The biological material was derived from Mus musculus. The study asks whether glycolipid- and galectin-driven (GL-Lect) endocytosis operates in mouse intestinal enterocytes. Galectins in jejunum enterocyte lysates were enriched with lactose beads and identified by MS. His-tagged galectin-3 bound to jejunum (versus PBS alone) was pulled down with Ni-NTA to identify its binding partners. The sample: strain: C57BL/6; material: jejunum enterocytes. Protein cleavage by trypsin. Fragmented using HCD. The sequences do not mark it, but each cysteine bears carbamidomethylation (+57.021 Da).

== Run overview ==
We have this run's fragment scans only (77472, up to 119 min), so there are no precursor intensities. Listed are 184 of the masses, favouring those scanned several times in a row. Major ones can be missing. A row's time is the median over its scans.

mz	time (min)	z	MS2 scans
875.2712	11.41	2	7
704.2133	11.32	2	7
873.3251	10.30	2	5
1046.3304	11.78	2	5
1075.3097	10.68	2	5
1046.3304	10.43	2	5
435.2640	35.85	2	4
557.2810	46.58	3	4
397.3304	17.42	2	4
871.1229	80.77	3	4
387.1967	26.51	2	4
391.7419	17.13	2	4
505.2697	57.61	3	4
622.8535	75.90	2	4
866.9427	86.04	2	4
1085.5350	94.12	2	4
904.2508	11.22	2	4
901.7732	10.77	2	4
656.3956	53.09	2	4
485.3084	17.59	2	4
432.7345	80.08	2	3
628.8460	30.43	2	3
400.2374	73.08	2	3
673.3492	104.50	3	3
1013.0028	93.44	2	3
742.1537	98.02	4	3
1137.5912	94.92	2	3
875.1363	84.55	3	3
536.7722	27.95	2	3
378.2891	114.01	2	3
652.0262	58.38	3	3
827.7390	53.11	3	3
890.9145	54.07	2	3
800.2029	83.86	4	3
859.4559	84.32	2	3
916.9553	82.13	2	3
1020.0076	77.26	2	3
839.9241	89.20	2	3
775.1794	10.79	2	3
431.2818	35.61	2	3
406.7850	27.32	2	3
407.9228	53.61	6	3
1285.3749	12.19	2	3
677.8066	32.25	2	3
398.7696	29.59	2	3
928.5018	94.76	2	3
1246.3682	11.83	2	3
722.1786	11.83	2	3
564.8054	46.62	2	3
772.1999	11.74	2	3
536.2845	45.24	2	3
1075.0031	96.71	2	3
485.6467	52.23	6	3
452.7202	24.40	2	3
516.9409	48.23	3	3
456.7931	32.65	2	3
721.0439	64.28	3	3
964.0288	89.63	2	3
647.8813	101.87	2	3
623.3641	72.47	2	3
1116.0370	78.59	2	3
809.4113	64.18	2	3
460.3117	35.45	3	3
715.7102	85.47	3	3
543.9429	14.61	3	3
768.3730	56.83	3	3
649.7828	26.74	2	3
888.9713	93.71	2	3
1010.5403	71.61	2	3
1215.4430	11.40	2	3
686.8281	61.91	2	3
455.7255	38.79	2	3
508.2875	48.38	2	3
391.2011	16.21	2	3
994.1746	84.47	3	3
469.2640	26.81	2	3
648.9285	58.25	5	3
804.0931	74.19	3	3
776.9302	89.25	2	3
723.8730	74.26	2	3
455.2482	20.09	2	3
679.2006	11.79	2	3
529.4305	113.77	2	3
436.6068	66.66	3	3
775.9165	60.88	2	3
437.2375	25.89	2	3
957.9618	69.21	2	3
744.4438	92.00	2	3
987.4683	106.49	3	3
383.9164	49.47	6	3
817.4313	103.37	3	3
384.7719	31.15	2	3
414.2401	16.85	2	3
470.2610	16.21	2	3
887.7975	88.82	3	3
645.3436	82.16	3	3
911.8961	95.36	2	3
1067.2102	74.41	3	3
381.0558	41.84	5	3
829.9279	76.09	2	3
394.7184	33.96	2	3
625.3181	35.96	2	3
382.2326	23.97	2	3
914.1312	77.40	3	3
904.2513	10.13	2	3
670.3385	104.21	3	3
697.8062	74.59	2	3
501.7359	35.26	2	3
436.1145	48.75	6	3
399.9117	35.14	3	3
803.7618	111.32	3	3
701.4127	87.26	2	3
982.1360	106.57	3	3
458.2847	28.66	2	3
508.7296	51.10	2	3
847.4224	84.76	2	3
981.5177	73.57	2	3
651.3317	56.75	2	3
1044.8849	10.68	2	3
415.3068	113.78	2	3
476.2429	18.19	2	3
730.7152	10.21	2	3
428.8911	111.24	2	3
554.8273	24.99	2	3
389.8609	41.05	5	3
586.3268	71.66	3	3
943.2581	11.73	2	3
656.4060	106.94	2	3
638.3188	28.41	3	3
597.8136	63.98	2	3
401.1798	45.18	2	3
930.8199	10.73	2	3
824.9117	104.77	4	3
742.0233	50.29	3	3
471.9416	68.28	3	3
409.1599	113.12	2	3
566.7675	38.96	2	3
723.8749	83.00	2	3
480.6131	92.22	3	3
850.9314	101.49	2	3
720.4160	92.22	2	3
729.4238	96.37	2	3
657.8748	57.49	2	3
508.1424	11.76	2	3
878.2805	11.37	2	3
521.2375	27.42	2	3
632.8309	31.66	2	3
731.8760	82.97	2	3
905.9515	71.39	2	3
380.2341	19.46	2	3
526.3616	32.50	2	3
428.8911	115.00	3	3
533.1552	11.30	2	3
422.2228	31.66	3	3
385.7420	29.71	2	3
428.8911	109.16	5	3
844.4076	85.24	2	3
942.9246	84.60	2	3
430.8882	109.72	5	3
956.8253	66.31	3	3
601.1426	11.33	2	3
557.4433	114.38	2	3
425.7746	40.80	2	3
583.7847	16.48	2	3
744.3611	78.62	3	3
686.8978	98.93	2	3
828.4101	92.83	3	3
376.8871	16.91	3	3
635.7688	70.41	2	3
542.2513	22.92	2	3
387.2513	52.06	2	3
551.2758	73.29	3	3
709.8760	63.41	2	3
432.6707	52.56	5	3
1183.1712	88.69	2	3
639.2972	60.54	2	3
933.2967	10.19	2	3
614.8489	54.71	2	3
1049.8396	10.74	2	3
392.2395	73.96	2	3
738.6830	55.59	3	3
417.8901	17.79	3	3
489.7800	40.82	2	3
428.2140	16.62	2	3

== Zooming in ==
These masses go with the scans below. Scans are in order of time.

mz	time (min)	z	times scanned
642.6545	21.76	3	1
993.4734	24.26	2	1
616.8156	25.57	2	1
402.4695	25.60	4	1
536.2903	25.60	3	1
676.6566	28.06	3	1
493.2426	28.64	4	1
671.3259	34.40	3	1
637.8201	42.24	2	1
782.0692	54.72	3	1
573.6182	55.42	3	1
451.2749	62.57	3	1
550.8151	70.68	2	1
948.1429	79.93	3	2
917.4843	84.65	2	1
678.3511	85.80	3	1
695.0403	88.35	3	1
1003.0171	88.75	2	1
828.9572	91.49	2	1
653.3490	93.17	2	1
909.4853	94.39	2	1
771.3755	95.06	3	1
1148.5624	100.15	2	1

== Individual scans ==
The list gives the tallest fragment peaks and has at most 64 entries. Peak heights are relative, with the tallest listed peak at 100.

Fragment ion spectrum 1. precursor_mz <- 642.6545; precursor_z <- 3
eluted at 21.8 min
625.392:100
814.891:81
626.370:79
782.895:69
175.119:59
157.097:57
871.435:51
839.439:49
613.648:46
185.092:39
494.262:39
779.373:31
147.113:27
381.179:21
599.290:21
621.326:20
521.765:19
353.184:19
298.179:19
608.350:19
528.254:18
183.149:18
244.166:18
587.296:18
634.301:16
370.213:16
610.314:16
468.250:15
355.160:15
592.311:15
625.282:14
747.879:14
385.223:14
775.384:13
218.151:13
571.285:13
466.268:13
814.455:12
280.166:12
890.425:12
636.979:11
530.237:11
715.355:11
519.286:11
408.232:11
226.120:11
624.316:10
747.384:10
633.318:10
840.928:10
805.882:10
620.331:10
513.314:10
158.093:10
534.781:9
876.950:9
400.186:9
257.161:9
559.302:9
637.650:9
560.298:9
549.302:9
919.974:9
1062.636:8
Peak assignments:
147.113  y1
218.151  y2
370.213  y6(2+)
715.355  y11(2+)
779.373  y12(2+)
814.891  y13(2+)
871.435  y14(2+)
919.974  y15(2+)
613.648  y15(3+)
185.092  b2
298.179  b3
890.425  b15(2+)
633.318  y10-17(2+)
782.895  y13-64(2+)
805.882  y13-18(2+)
839.439  y14-64(2+)
280.166  b3-18
157.097  a2
621.326  precursor-64(3+)
636.979  precursor-17(3+)
Likeliest peptide: SPLAQM[Oxidation]EEERREHVAK, probability 99%

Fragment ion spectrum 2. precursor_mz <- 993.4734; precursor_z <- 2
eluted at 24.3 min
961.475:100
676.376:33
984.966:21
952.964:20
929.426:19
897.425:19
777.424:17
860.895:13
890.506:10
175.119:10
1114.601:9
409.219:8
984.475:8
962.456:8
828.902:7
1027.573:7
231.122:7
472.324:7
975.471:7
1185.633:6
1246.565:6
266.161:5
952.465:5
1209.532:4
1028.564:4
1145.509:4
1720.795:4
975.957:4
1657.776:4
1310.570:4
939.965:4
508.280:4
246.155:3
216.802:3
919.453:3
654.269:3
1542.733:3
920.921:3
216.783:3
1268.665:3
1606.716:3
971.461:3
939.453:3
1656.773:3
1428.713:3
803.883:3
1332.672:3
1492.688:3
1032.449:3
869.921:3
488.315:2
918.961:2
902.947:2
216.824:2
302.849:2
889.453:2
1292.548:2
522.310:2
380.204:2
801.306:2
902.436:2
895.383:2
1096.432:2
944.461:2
Peak assignments:
175.119  y1
246.155  y2
409.219  y3
508.280  y4
676.376  y6
777.424  y7
890.506  y8
1027.573  y9
1114.601  y10
1185.633  y11
1332.672  y12
1492.688  y13
803.883  y14(2+)
1720.795  y15
860.895  y15(2+)
929.426  y16(2+)
266.161  b2
380.204  b3
654.269  b5
801.306  b6
1096.432  b9
1209.532  b10
1310.570  b11
1268.665  y12-64
828.902  y15-64(2+)
897.425  y16-64(2+)
920.921  y16-17(2+)
895.383  b8-64
1246.565  b11-64
1292.548  b11-18
961.475  precursor-64(2+)
984.475  precursor-18(2+)
984.966  precursor-17(2+)
Likeliest peptide: KHNNCM[Oxidation]ASHLTPAVYAR, probability 99%

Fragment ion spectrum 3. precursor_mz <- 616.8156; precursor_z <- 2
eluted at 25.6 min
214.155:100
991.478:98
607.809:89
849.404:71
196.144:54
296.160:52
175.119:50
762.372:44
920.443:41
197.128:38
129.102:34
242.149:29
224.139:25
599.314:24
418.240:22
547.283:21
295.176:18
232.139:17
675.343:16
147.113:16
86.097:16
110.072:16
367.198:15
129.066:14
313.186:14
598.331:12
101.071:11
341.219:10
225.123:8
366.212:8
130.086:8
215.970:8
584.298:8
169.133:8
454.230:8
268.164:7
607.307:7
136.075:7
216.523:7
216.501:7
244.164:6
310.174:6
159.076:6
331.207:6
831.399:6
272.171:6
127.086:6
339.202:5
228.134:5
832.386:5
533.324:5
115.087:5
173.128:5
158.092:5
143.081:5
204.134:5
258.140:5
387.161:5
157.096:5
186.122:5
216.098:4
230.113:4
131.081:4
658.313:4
Peak assignments:
175.119  y1
232.139  y2
331.207  y3
418.240  y4
547.283  y5
675.343  y6
762.372  y7
849.404  y8
920.443  y9
991.478  y10
242.149  b2
313.186  b3
158.092  y1-17
658.313  y6-17
831.399  y8-18
832.386  y8-17
224.139  b2-18
225.123  b2-17
295.176  b3-18
296.160  b3-17
366.212  b4-18
367.198  b4-17
454.230  b5-17
101.071  a1
214.155  a2
607.809  precursor-18(2+)
115.087  AA-28 internal
129.102  VG-28 internal
131.081  AS-28 internal
143.081  AA internal
157.096  VG internal
159.076  AS internal
216.098  SQ internal
230.113  AAS internal
86.097  imm. L/I
Likeliest peptide: QIAASSQESVGR, probability 99%

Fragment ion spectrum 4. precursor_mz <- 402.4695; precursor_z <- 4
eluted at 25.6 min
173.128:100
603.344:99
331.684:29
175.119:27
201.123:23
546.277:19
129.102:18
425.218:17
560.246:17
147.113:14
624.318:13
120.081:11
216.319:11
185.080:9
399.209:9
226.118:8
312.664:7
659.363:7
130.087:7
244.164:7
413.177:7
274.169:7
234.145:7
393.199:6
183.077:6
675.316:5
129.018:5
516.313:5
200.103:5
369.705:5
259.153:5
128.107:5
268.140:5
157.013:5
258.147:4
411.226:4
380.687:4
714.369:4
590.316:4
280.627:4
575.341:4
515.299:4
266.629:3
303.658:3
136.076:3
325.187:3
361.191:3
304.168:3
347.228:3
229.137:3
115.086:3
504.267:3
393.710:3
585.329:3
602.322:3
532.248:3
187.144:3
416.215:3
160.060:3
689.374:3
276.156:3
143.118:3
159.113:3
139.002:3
Peak assignments:
175.119  y1
399.209  y3
546.277  y4
659.363  y5
624.318  b6
312.664  b6(2+)
361.191  b7(2+)
425.218  b8(2+)
268.140  b5-18(2+)
303.658  b6-18(2+)
416.215  b8-18(2+)
120.081  imm. F
Likeliest peptide: RASHTAPQVLFSHR, probability 99%

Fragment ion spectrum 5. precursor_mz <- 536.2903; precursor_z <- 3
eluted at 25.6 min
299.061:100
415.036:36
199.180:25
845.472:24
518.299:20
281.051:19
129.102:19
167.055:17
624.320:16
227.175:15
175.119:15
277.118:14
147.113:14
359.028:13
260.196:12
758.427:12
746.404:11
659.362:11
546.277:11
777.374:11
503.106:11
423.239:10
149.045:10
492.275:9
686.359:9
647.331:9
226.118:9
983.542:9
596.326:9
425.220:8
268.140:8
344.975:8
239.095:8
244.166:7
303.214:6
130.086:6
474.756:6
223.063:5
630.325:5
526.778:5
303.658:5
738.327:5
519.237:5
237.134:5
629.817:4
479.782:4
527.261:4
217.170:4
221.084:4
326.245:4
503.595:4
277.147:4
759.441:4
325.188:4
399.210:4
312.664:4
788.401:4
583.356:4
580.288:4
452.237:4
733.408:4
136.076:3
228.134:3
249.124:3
The same neutral mass as scan 4, in a different charge state and at about the same time. The peaks in common include scan 4's b6, b6(2+), b8(2+), y1, y3, y4 and y5.
Peak assignments:
175.119  y1
399.210  y3
546.277  y4
659.362  y5
758.427  y6
983.542  y8
492.275  y8(2+)
452.237  b4
277.147  b5(2+)
624.320  b6
312.664  b6(2+)
425.220  b8(2+)
474.756  b9(2+)
268.140  b5-18(2+)
303.658  b6-18(2+)
596.326  a6
325.188  PQV internal
Likeliest peptide: RASHTAPQVLFSHR, probability 99%
Further peaks fit a co-eluting peptide: LIVVKQEDK (2+), giving y1 147.113, b2 227.175, b3 326.245, y5 647.331, y6 746.404, y7 845.472

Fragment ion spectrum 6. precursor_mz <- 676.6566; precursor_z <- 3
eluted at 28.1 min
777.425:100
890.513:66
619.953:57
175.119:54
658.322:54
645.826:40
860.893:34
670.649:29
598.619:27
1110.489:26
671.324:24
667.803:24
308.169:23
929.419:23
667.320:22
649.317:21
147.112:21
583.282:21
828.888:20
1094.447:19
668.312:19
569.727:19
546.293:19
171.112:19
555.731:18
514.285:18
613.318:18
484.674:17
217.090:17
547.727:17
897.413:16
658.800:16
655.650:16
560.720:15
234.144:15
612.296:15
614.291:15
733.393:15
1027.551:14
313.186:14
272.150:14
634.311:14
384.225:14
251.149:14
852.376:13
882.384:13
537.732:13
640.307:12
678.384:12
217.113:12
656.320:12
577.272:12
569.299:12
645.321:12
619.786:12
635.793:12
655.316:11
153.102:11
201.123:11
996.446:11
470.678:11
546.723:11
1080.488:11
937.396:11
Peak assignments:
175.119  y1
777.425  y7
890.513  y8
1027.551  y9
514.285  y9(2+)
860.893  y15(2+)
929.419  y16(2+)
619.953  y16(3+)
171.112  b1
308.169  b2
569.727  b9(2+)
658.322  y12-17(2+)
852.376  y15-17(2+)
937.396  b8-64
560.720  b9-18(2+)
655.316  precursor-64(3+)
670.649  precursor-18(3+)
655.650  precursor-64(3+) iso1
Likeliest peptide: [Acetyl]-KHNNCM[Oxidation]ASHLTPAVYAR, probability 40%

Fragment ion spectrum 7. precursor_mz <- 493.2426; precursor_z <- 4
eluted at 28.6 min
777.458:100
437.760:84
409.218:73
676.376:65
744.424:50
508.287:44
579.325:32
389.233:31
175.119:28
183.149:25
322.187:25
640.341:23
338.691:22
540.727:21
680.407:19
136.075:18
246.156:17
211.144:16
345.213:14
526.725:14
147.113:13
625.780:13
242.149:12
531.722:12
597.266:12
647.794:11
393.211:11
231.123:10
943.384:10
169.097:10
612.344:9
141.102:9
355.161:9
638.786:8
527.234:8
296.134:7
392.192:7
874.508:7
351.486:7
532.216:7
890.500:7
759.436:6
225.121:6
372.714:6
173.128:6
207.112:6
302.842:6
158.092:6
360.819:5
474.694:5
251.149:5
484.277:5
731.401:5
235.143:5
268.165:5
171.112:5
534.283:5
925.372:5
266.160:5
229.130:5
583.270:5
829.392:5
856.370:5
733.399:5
Against scan 2, this peptide measures about 15.99 Da lighter. The peaks in common include scan 2's b2, y1, y2, y3, y4, y6 and y8.
Peak assignments:
175.119  y1
246.156  y2
409.218  y3
508.287  y4
579.325  y5
676.376  y6
338.691  y6(2+)
890.500  y8
266.160  b2
943.384  b8
540.727  b9(2+)
360.819  b9(3+)
597.266  b10(2+)
647.794  b11(2+)
158.092  y1-17
229.130  y2-17
392.192  y3-17
925.372  b8-18
531.722  b9-18(2+)
532.216  b9-17(2+)
638.786  b11-18(2+)
141.102  PA-28 internal
169.097  PA internal
171.112  AV internal
251.149  HL internal
268.165  PAV internal
296.134  ASH internal
136.075  imm. Y
Likeliest peptide: KHNNCMASHLTPAVYAR, probability 99%

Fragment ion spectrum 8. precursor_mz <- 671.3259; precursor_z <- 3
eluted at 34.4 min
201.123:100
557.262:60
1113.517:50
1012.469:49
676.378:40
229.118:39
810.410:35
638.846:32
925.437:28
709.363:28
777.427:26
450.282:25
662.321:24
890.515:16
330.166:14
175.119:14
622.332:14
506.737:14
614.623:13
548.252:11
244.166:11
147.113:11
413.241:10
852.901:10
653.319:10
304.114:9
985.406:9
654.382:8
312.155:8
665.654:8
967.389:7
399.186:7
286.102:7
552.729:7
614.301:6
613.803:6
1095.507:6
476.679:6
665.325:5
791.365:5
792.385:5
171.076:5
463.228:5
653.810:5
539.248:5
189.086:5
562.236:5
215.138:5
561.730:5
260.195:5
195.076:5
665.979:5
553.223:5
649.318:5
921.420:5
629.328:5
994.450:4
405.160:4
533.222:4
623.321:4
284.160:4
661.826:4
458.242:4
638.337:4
Peak assignments:
175.119  y1
676.378  y6
777.427  y7
890.515  y8
852.901  y15(2+)
921.420  y16(2+)
614.623  y16(3+)
985.406  b8
561.730  b9(2+)
405.160  b6-18(2+)
967.389  b8-18
552.729  b9-18(2+)
553.223  b9-17(2+)
665.325  precursor-18(3+)
665.654  precursor-17(3+)
562.236  b9(2+) iso1
Likeliest peptide: [Acetyl]-KHNNCMASHLTPAVYAR, probability 30%

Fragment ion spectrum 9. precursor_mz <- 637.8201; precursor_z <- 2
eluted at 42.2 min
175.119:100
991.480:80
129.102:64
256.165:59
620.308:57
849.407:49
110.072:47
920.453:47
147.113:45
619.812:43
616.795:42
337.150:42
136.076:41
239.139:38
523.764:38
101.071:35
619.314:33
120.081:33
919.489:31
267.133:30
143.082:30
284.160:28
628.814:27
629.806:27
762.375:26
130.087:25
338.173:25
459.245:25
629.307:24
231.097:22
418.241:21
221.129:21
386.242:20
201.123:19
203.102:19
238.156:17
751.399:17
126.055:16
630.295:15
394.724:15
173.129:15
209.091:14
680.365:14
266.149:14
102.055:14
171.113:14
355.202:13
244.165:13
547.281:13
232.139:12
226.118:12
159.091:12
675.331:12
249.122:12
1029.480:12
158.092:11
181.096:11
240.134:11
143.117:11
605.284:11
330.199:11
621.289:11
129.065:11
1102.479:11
Peak assignments:
175.119  y1
232.139  y2
418.241  y4
547.281  y5
675.331  y6
338.173  y6(2+)
762.375  y7
849.407  y8
920.453  y9
991.480  y10
284.160  b2
355.202  b3
158.092  y1-17
266.149  b2-18
267.133  b2-17
143.082  a1
256.165  a2
628.814  precursor-18(2+)
629.307  precursor-17(2+)
101.071  imm. Q
102.055  imm. E
629.806  precursor-17(2+) iso1
Likeliest peptide: [Acetyl]-QIAASSQESVGR, probability 35%

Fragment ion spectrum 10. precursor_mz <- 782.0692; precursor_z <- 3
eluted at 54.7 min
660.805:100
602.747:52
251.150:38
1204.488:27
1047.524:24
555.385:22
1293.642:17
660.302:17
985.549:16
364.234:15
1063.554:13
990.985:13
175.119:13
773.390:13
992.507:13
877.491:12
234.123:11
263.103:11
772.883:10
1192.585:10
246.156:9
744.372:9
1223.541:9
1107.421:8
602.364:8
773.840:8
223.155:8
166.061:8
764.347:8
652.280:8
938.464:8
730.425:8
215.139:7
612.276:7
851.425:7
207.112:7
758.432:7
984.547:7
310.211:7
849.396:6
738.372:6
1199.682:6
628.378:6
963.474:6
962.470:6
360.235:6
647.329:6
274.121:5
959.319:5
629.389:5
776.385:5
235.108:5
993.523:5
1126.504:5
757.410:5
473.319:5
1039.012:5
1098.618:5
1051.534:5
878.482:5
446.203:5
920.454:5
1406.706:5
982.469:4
Peak assignments:
360.235  y3
473.319  y4
602.364  y5
730.425  y6
877.491  y7
992.507  y8
1063.554  y9
1192.585  y10
1293.642  y11
647.329  y11(2+)
1406.706  y12
962.470  y17(2+)
990.985  y18(2+)
1047.524  y19(2+)
744.372  y20(3+)
251.150  b2
364.234  b3
851.425  b8
938.464  b9
1051.534  b10
738.372  y13-18(2+)
982.469  y18-17(2+)
1039.012  y19-17(2+)
920.454  b9-18
223.155  a2
776.385  precursor-17(3+)
Likeliest peptide: LHLGSTQNSLTEADFQELGRK, probability 99%

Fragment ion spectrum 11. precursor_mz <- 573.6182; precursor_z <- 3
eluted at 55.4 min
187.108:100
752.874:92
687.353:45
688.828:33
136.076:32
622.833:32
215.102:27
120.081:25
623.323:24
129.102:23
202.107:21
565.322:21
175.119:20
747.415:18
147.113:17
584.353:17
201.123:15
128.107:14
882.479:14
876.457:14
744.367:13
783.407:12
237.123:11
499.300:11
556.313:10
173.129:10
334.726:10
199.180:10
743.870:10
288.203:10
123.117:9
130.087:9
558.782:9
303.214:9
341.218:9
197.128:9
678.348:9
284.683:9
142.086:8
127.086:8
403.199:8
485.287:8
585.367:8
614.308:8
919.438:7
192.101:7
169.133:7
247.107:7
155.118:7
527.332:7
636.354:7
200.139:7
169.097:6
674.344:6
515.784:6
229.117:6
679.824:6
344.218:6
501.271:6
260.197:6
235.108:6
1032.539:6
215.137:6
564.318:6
Peak assignments:
147.113  y1
303.214  y2
344.218  y5(2+)
515.784  y8(2+)
565.322  y9(2+)
622.833  y10(2+)
687.353  y11(2+)
752.874  y12(2+)
215.102  b2
129.102  y1-18
130.087  y1-17
556.313  y9-18(2+)
678.348  y11-18(2+)
743.870  y12-18(2+)
744.367  y12-17(2+)
187.108  a2
201.123  VE-28 internal
229.117  VE internal
Likeliest peptide: DVMEDVVEDRLDRK, probability 99%

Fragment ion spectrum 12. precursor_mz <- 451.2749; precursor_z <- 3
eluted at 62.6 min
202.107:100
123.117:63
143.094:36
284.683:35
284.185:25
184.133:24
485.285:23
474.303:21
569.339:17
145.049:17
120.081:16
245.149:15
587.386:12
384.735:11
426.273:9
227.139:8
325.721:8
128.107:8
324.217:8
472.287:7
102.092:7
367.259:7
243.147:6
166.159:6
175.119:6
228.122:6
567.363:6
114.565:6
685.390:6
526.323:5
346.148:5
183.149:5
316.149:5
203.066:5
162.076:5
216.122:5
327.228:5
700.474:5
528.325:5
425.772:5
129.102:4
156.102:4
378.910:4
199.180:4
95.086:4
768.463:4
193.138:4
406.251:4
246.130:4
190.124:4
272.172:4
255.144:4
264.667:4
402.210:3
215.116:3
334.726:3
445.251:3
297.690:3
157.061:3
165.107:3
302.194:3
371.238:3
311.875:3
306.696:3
Peak assignments:
175.119  y1
272.172  y2
371.238  y3
472.287  y4
569.339  y5
255.144  y2-17
183.149  a2
120.081  imm. F
Likeliest peptide: [Delta:H(2)C(2)]-ALKPTVFPTVPR, probability 30%

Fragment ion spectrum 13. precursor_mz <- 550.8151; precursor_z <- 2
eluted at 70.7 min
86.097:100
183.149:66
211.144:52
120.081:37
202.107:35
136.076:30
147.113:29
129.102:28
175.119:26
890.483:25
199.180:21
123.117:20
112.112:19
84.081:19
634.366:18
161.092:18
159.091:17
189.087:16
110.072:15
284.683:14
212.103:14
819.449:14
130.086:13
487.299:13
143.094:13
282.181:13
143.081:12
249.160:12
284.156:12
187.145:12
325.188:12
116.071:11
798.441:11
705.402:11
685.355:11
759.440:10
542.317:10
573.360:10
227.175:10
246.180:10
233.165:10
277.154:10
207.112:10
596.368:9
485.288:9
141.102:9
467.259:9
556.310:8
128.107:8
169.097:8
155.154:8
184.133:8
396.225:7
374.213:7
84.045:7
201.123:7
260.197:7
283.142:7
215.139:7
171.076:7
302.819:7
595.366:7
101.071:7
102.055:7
Peak assignments:
175.119  y1
374.213  y3
487.299  y4
634.366  y5
705.402  y6
819.449  y7
890.483  y8
211.144  b2
282.181  b3
396.225  b4
467.259  b5
798.441  b8
112.112  a1
183.149  a2
143.081  AA internal
84.045  imm. Q-17
86.097  imm. L/I
101.071  imm. Q
120.081  imm. F
Likeliest peptide: [Delta:H(2)C(2)]-LAANAFLAQR, probability 85%

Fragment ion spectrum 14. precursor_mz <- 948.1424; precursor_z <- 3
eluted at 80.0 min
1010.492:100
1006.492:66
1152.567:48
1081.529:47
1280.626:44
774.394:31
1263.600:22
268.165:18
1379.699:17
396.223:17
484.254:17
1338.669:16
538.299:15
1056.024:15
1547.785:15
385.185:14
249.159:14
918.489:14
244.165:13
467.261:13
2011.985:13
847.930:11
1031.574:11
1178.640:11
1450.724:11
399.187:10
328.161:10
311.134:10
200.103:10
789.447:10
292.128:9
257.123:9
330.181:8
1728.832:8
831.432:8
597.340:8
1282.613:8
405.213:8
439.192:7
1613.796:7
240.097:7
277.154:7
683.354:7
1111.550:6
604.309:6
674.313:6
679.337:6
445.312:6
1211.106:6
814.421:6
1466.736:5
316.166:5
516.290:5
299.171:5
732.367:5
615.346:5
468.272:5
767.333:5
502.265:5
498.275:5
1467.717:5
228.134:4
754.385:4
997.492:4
Peak assignments:
445.312  y4
789.447  y7
918.489  y8
1031.574  y9
516.290  y9(2+)
1178.640  y10
1338.669  y11
1466.736  y12
1613.796  y13
1728.832  y14
2011.985  y17
1006.492  y17(2+)
1056.024  y18(2+)
277.154  b2
405.213  b3
604.309  b5
732.367  b6
831.432  b7
1111.550  y19-17(2+)
249.159  a2
299.171  AQV internal
328.161  QQA internal
396.223  AQVP internal
399.187  PSVD internal
674.313  PSVDFQ internal
Likeliest peptide: LYQQAQVPSVDFQCFLETNEGLKK, probability 99%
Further peaks fit a co-eluting peptide: ISFPAVQAAPSFSNSFPK (2+), giving y2 244.165, b6 615.346, y6 679.337, y9 1010.492, y10 1081.529, y11 1152.567, y12 1280.626, y13 1379.699, y14 1450.724, y15 1547.785

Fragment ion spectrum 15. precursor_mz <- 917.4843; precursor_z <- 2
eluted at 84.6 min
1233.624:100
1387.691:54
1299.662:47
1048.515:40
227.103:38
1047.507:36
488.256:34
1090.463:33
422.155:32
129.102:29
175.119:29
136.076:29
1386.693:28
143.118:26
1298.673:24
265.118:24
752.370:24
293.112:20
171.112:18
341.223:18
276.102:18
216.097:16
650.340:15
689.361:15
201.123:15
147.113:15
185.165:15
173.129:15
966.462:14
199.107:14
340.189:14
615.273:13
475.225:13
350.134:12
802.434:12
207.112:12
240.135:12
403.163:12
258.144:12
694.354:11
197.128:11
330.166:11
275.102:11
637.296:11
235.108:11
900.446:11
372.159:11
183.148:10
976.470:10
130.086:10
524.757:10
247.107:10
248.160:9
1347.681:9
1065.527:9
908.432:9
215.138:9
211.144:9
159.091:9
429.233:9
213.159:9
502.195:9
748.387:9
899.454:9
Peak assignments:
175.119  y1
752.370  y6
966.462  y8
1065.527  y9
1233.624  y11
213.159  b2
341.223  b3
488.256  b4
475.225  y8-17(2+)
1047.507  y9-18
1048.515  y9-17
524.757  y9-17(2+)
185.165  a2
Likeliest peptide: LVQM[Oxidation]IPAVVDGEFFPR, probability 99%

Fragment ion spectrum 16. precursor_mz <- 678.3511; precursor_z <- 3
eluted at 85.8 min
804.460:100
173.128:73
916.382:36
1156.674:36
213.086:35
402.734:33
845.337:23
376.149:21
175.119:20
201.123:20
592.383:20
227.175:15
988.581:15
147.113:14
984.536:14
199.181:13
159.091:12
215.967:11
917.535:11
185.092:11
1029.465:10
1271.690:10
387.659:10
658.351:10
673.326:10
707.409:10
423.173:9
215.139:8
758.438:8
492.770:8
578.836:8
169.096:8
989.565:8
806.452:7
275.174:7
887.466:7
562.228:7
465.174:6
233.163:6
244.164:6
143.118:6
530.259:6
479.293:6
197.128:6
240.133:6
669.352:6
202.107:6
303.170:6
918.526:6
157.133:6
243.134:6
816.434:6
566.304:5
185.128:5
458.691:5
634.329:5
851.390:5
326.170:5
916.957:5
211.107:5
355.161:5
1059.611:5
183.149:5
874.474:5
Peak assignments:
147.113  y1
479.293  y4
592.383  y5
707.409  y6
804.460  y7
402.734  y7(2+)
917.535  y8
988.581  y9
1059.611  y10
1156.674  y11
578.836  y11(2+)
1271.690  y12
916.957  y16(2+)
201.123  b2
173.128  a2
157.133  AL-28 internal
169.096  PA internal
185.092  PD-28 internal
185.128  AL internal
213.086  PD internal
240.133  PAA internal
326.170  IPD internal
355.161  DPAA internal
376.149  PDY internal
465.174  DYW internal
530.259  PDLGF internal
562.228  PDYW internal
658.351  PDLGFK internal
159.091  imm. W
Likeliest peptide: SIPDYWDPAALPDLGFKK, probability 99%

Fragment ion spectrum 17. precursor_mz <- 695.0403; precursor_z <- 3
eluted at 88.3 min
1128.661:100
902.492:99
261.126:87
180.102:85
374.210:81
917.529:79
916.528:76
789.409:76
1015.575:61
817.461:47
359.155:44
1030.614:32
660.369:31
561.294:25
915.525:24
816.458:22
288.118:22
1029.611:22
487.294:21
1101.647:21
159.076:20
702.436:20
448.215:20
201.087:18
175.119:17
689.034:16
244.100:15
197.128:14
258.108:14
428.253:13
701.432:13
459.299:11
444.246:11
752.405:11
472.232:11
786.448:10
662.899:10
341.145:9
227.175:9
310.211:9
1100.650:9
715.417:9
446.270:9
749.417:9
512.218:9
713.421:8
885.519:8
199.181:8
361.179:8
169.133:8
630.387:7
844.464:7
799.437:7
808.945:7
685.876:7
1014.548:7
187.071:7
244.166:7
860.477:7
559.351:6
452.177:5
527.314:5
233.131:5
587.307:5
Peak assignments:
175.119  y1
587.307  y5
715.417  y6
786.448  y7
885.519  y8
1014.548  y9
749.417  y13(2+)
689.034  precursor-18(3+)
Likeliest peptide: QGAETVQELLEVAKDSIPR, probability 90%
Further peaks fit a co-eluting peptide: TGEAIVDAALSALR (2+), giving b2 159.076, b3 288.118, b4 359.155, y4 446.270, y7 701.432, y8 816.458, y9 915.525

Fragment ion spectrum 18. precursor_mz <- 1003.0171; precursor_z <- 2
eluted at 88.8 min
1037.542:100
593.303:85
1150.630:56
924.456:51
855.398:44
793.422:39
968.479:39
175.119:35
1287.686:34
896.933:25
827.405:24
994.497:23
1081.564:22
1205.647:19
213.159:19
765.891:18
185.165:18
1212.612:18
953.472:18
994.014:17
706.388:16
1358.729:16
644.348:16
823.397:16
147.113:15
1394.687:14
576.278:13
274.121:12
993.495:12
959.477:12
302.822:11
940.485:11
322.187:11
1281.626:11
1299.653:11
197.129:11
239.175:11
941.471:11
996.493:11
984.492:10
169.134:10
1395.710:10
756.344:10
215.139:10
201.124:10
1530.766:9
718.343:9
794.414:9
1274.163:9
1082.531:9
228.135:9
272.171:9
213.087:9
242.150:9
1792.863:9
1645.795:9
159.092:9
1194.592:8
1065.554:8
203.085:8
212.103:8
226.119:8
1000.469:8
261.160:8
Peak assignments:
175.119  y1
322.187  y2
593.303  y5
706.388  y6
793.422  y7
924.456  y8
1037.542  y9
1150.630  y10
1287.686  y11
644.348  y11(2+)
1358.729  y12
1530.766  y14
765.891  y14(2+)
1645.795  y15
823.397  y15(2+)
1792.863  y16
896.933  y16(2+)
953.472  y17(2+)
213.159  b2
718.343  b7
855.398  b8
968.479  b9
1081.564  b10
1212.612  b11
1299.653  b12
576.278  y5-17
1194.592  b11-18
1281.626  b12-18
1394.687  b13-18
185.165  a2
827.405  a8
940.485  a9
994.014  precursor-18(2+)
994.497  precursor-17(2+)
201.124  SI internal
261.160  LF internal
Likeliest peptide: VLFDGDAHILMSIPSSFR, probability 99%

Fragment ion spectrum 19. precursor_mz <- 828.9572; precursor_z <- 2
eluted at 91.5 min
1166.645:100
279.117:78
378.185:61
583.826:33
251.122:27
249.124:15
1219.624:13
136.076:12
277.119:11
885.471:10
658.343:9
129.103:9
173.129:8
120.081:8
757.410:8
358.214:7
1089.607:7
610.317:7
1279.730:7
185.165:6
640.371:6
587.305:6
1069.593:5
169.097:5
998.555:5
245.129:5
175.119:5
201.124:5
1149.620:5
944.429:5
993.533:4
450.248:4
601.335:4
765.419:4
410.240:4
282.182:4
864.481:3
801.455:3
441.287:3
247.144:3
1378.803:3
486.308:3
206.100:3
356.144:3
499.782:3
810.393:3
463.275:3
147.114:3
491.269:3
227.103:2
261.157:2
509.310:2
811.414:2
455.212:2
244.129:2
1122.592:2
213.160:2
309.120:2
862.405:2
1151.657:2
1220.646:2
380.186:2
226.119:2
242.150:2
Peak assignments:
175.119  y1
450.248  y3
587.305  y4
658.343  y5
757.410  y6
885.471  y7
998.555  y8
499.782  y8(2+)
1069.593  y9
1166.645  y10
583.826  y10(2+)
1279.730  y11
640.371  y11(2+)
1378.803  y12
279.117  b2
378.185  b3
491.269  b4
1149.620  y10-17
251.122  a2
463.275  a4
169.097  PA internal
185.165  VI-28 internal
213.160  VI internal
242.150  LQ internal
247.144  FV internal
282.182  IPA internal
410.240  PALQ internal
509.310  PALQV internal
120.081  imm. F
Likeliest peptide: MFVIPALQVAHFQR, probability 99%

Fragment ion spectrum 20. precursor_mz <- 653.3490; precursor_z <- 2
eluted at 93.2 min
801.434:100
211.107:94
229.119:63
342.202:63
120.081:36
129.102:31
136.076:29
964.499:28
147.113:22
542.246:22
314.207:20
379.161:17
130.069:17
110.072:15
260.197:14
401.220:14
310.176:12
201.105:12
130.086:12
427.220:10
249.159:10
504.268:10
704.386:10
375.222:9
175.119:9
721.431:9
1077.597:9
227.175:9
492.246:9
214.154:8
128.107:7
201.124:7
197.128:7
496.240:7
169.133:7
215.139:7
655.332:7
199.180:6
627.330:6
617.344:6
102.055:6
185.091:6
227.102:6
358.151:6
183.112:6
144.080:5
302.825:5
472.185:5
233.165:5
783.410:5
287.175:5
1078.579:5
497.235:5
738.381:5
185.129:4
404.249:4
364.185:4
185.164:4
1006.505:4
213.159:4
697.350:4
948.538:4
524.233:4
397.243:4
Peak assignments:
147.113  y1
260.197  y2
375.222  y3
504.268  y4
617.344  y5
704.386  y6
801.434  y7
401.220  y7(2+)
964.499  y8
1077.597  y9
229.119  b2
342.202  b3
129.102  y1-18
130.086  y1-17
783.410  y7-18
211.107  b2-18
102.055  a1
201.124  a2
314.207  a3
185.091  PS internal
185.164  VL-28 internal
213.159  VL internal
427.220  PSLE internal
542.246  PSLED internal
655.332  PSLEDL internal
136.076  imm. Y
Likeliest peptide: [Acetyl]-SVLYPSLEDLK, probability 99%

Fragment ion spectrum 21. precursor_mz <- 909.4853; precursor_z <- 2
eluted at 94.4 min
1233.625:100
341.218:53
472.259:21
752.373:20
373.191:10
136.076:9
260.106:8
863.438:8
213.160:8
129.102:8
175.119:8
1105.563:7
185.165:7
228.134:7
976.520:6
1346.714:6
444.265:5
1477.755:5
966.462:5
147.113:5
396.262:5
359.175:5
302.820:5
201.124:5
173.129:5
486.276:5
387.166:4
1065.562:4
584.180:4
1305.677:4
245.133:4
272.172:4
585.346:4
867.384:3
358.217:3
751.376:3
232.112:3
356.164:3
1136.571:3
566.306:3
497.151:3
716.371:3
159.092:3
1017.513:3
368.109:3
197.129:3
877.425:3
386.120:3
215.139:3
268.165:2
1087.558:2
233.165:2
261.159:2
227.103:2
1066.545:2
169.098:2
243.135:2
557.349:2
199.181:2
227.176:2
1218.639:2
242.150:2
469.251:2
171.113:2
Compared with scan 15, the neutral mass is about 16.00 Da lighter. The peaks in common include that scan's b2, b3, y1, y6, y8 and y11. Shifted by that mass: that scan's b4 to 472.259.
Peak assignments:
175.119  y1
272.172  y2
566.306  y4
752.373  y6
966.462  y8
1136.571  y10
1233.625  y11
1346.714  y12
1477.755  y13
213.160  b2
341.218  b3
472.259  b4
585.346  b5
185.165  a2
444.265  a4
557.349  a5
169.098  PA internal
171.113  AV internal
228.134  VQ internal
232.112  QM-28 internal
245.133  MI internal
260.106  QM internal
268.165  PAV internal
359.175  VQM internal
373.191  QMI internal
Likeliest peptide: LVQMIPAVVDGEFFPR, probability 99%

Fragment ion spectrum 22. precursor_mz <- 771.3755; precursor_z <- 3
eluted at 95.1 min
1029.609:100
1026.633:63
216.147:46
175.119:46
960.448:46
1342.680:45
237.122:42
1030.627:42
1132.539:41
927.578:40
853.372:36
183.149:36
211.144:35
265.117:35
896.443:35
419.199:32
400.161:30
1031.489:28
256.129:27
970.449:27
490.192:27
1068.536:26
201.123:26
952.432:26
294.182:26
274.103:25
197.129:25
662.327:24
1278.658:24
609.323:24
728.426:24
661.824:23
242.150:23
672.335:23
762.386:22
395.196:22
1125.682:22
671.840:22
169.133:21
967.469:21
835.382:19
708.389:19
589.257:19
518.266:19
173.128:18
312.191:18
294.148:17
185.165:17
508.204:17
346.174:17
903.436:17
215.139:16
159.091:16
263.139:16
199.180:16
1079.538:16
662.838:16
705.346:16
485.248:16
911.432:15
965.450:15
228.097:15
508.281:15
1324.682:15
Peak assignments:
294.148  y2
395.196  y3
508.281  y4
609.323  y5
903.436  y7
960.448  y8
1031.489  y9
1132.539  y10
1342.680  y12
671.840  y12(2+)
274.103  b3
508.204  b5
970.449  b9
708.389  y6-64
1068.536  y10-64
662.838  y12-18(2+)
490.192  b5-18
589.257  b6-18
853.372  b8-18
952.432  b9-18
294.182  PLT-18 internal
312.191  PLT internal
Likeliest peptide: DGTYAVTYVPLTAGMYTLTM[Oxidation]K, probability 99%

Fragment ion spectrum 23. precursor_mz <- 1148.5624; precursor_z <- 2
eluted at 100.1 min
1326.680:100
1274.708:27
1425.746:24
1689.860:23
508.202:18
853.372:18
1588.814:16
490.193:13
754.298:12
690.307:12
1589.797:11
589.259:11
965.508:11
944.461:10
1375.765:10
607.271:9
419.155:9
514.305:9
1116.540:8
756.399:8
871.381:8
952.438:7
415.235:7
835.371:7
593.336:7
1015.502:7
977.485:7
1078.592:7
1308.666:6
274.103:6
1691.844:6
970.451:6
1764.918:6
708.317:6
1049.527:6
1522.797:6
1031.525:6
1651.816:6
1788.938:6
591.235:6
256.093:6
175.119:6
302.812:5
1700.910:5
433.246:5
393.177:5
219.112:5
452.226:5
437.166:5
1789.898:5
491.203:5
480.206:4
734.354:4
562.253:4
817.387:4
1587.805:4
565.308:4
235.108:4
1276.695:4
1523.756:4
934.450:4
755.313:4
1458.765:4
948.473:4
Against scan 22, the neutral mass is about 15.99 Da lighter. Shared peaks include scan 22's b3, b5 and b9. Shifted by that mass: that scan's y5 to 593.336, y8 to 944.461, y9 to 1015.502, y10 to 1116.540, y12 to 1326.680.
Peak assignments:
593.336  y5
756.399  y6
944.461  y8
1015.502  y9
1116.540  y10
1326.680  y12
1425.746  y13
1588.814  y14
1689.860  y15
1788.938  y16
274.103  b3
437.166  b4
508.202  b5
607.271  b6
708.317  b7
871.381  b8
970.451  b9
1308.666  y12-18
256.093  b3-18
419.155  b4-18
490.193  b5-18
589.259  b6-18
690.307  b7-18
853.372  b8-18
952.438  b9-18
480.206  a5
235.108  YA internal
393.177  GTYA internal
Likeliest peptide: DGTYAVTYVPLTAGMYTLTMK, probability 99%
Further peaks fit a co-eluting peptide: AFITVLEM[Oxidation]TPVLGTEIINYR (2+), giving y1 175.119, b2 219.112, b4 433.246, y3 452.226, y4 565.308, y8 965.508, y9 1078.592, y11 1274.708, y12 1375.765, y13 1522.797, y15 1764.918

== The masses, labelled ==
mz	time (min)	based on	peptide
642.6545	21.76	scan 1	SPLAQM[Oxidation]EEERREHVAK
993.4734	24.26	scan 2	KHNNCM[Oxidation]ASHLTPAVYAR
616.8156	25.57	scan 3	QIAASSQESVGR
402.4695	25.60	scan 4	RASHTAPQVLFSHR
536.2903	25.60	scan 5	RASHTAPQVLFSHR
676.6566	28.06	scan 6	[Acetyl]-KHNNCM[Oxidation]ASHLTPAVYAR (only a guess)
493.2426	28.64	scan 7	KHNNCMASHLTPAVYAR
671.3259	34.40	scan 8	[Acetyl]-KHNNCMASHLTPAVYAR (only a guess)
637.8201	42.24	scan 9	[Acetyl]-QIAASSQESVGR (only a guess)
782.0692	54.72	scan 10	LHLGSTQNSLTEADFQELGRK
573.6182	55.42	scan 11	DVMEDVVEDRLDRK
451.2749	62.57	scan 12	[Delta:H(2)C(2)]-ALKPTVFPTVPR (only a guess)
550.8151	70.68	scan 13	[Delta:H(2)C(2)]-LAANAFLAQR
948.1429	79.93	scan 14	LYQQAQVPSVDFQCFLETNEGLKK
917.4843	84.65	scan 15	LVQM[Oxidation]IPAVVDGEFFPR
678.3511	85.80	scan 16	SIPDYWDPAALPDLGFKK
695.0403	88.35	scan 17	QGAETVQELLEVAKDSIPR
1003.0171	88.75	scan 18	VLFDGDAHILMSIPSSFR
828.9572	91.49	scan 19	MFVIPALQVAHFQR
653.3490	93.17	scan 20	[Acetyl]-SVLYPSLEDLK
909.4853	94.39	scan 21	LVQMIPAVVDGEFFPR
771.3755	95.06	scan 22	DGTYAVTYVPLTAGMYTLTM[Oxidation]K
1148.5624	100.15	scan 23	DGTYAVTYVPLTAGMYTLTMK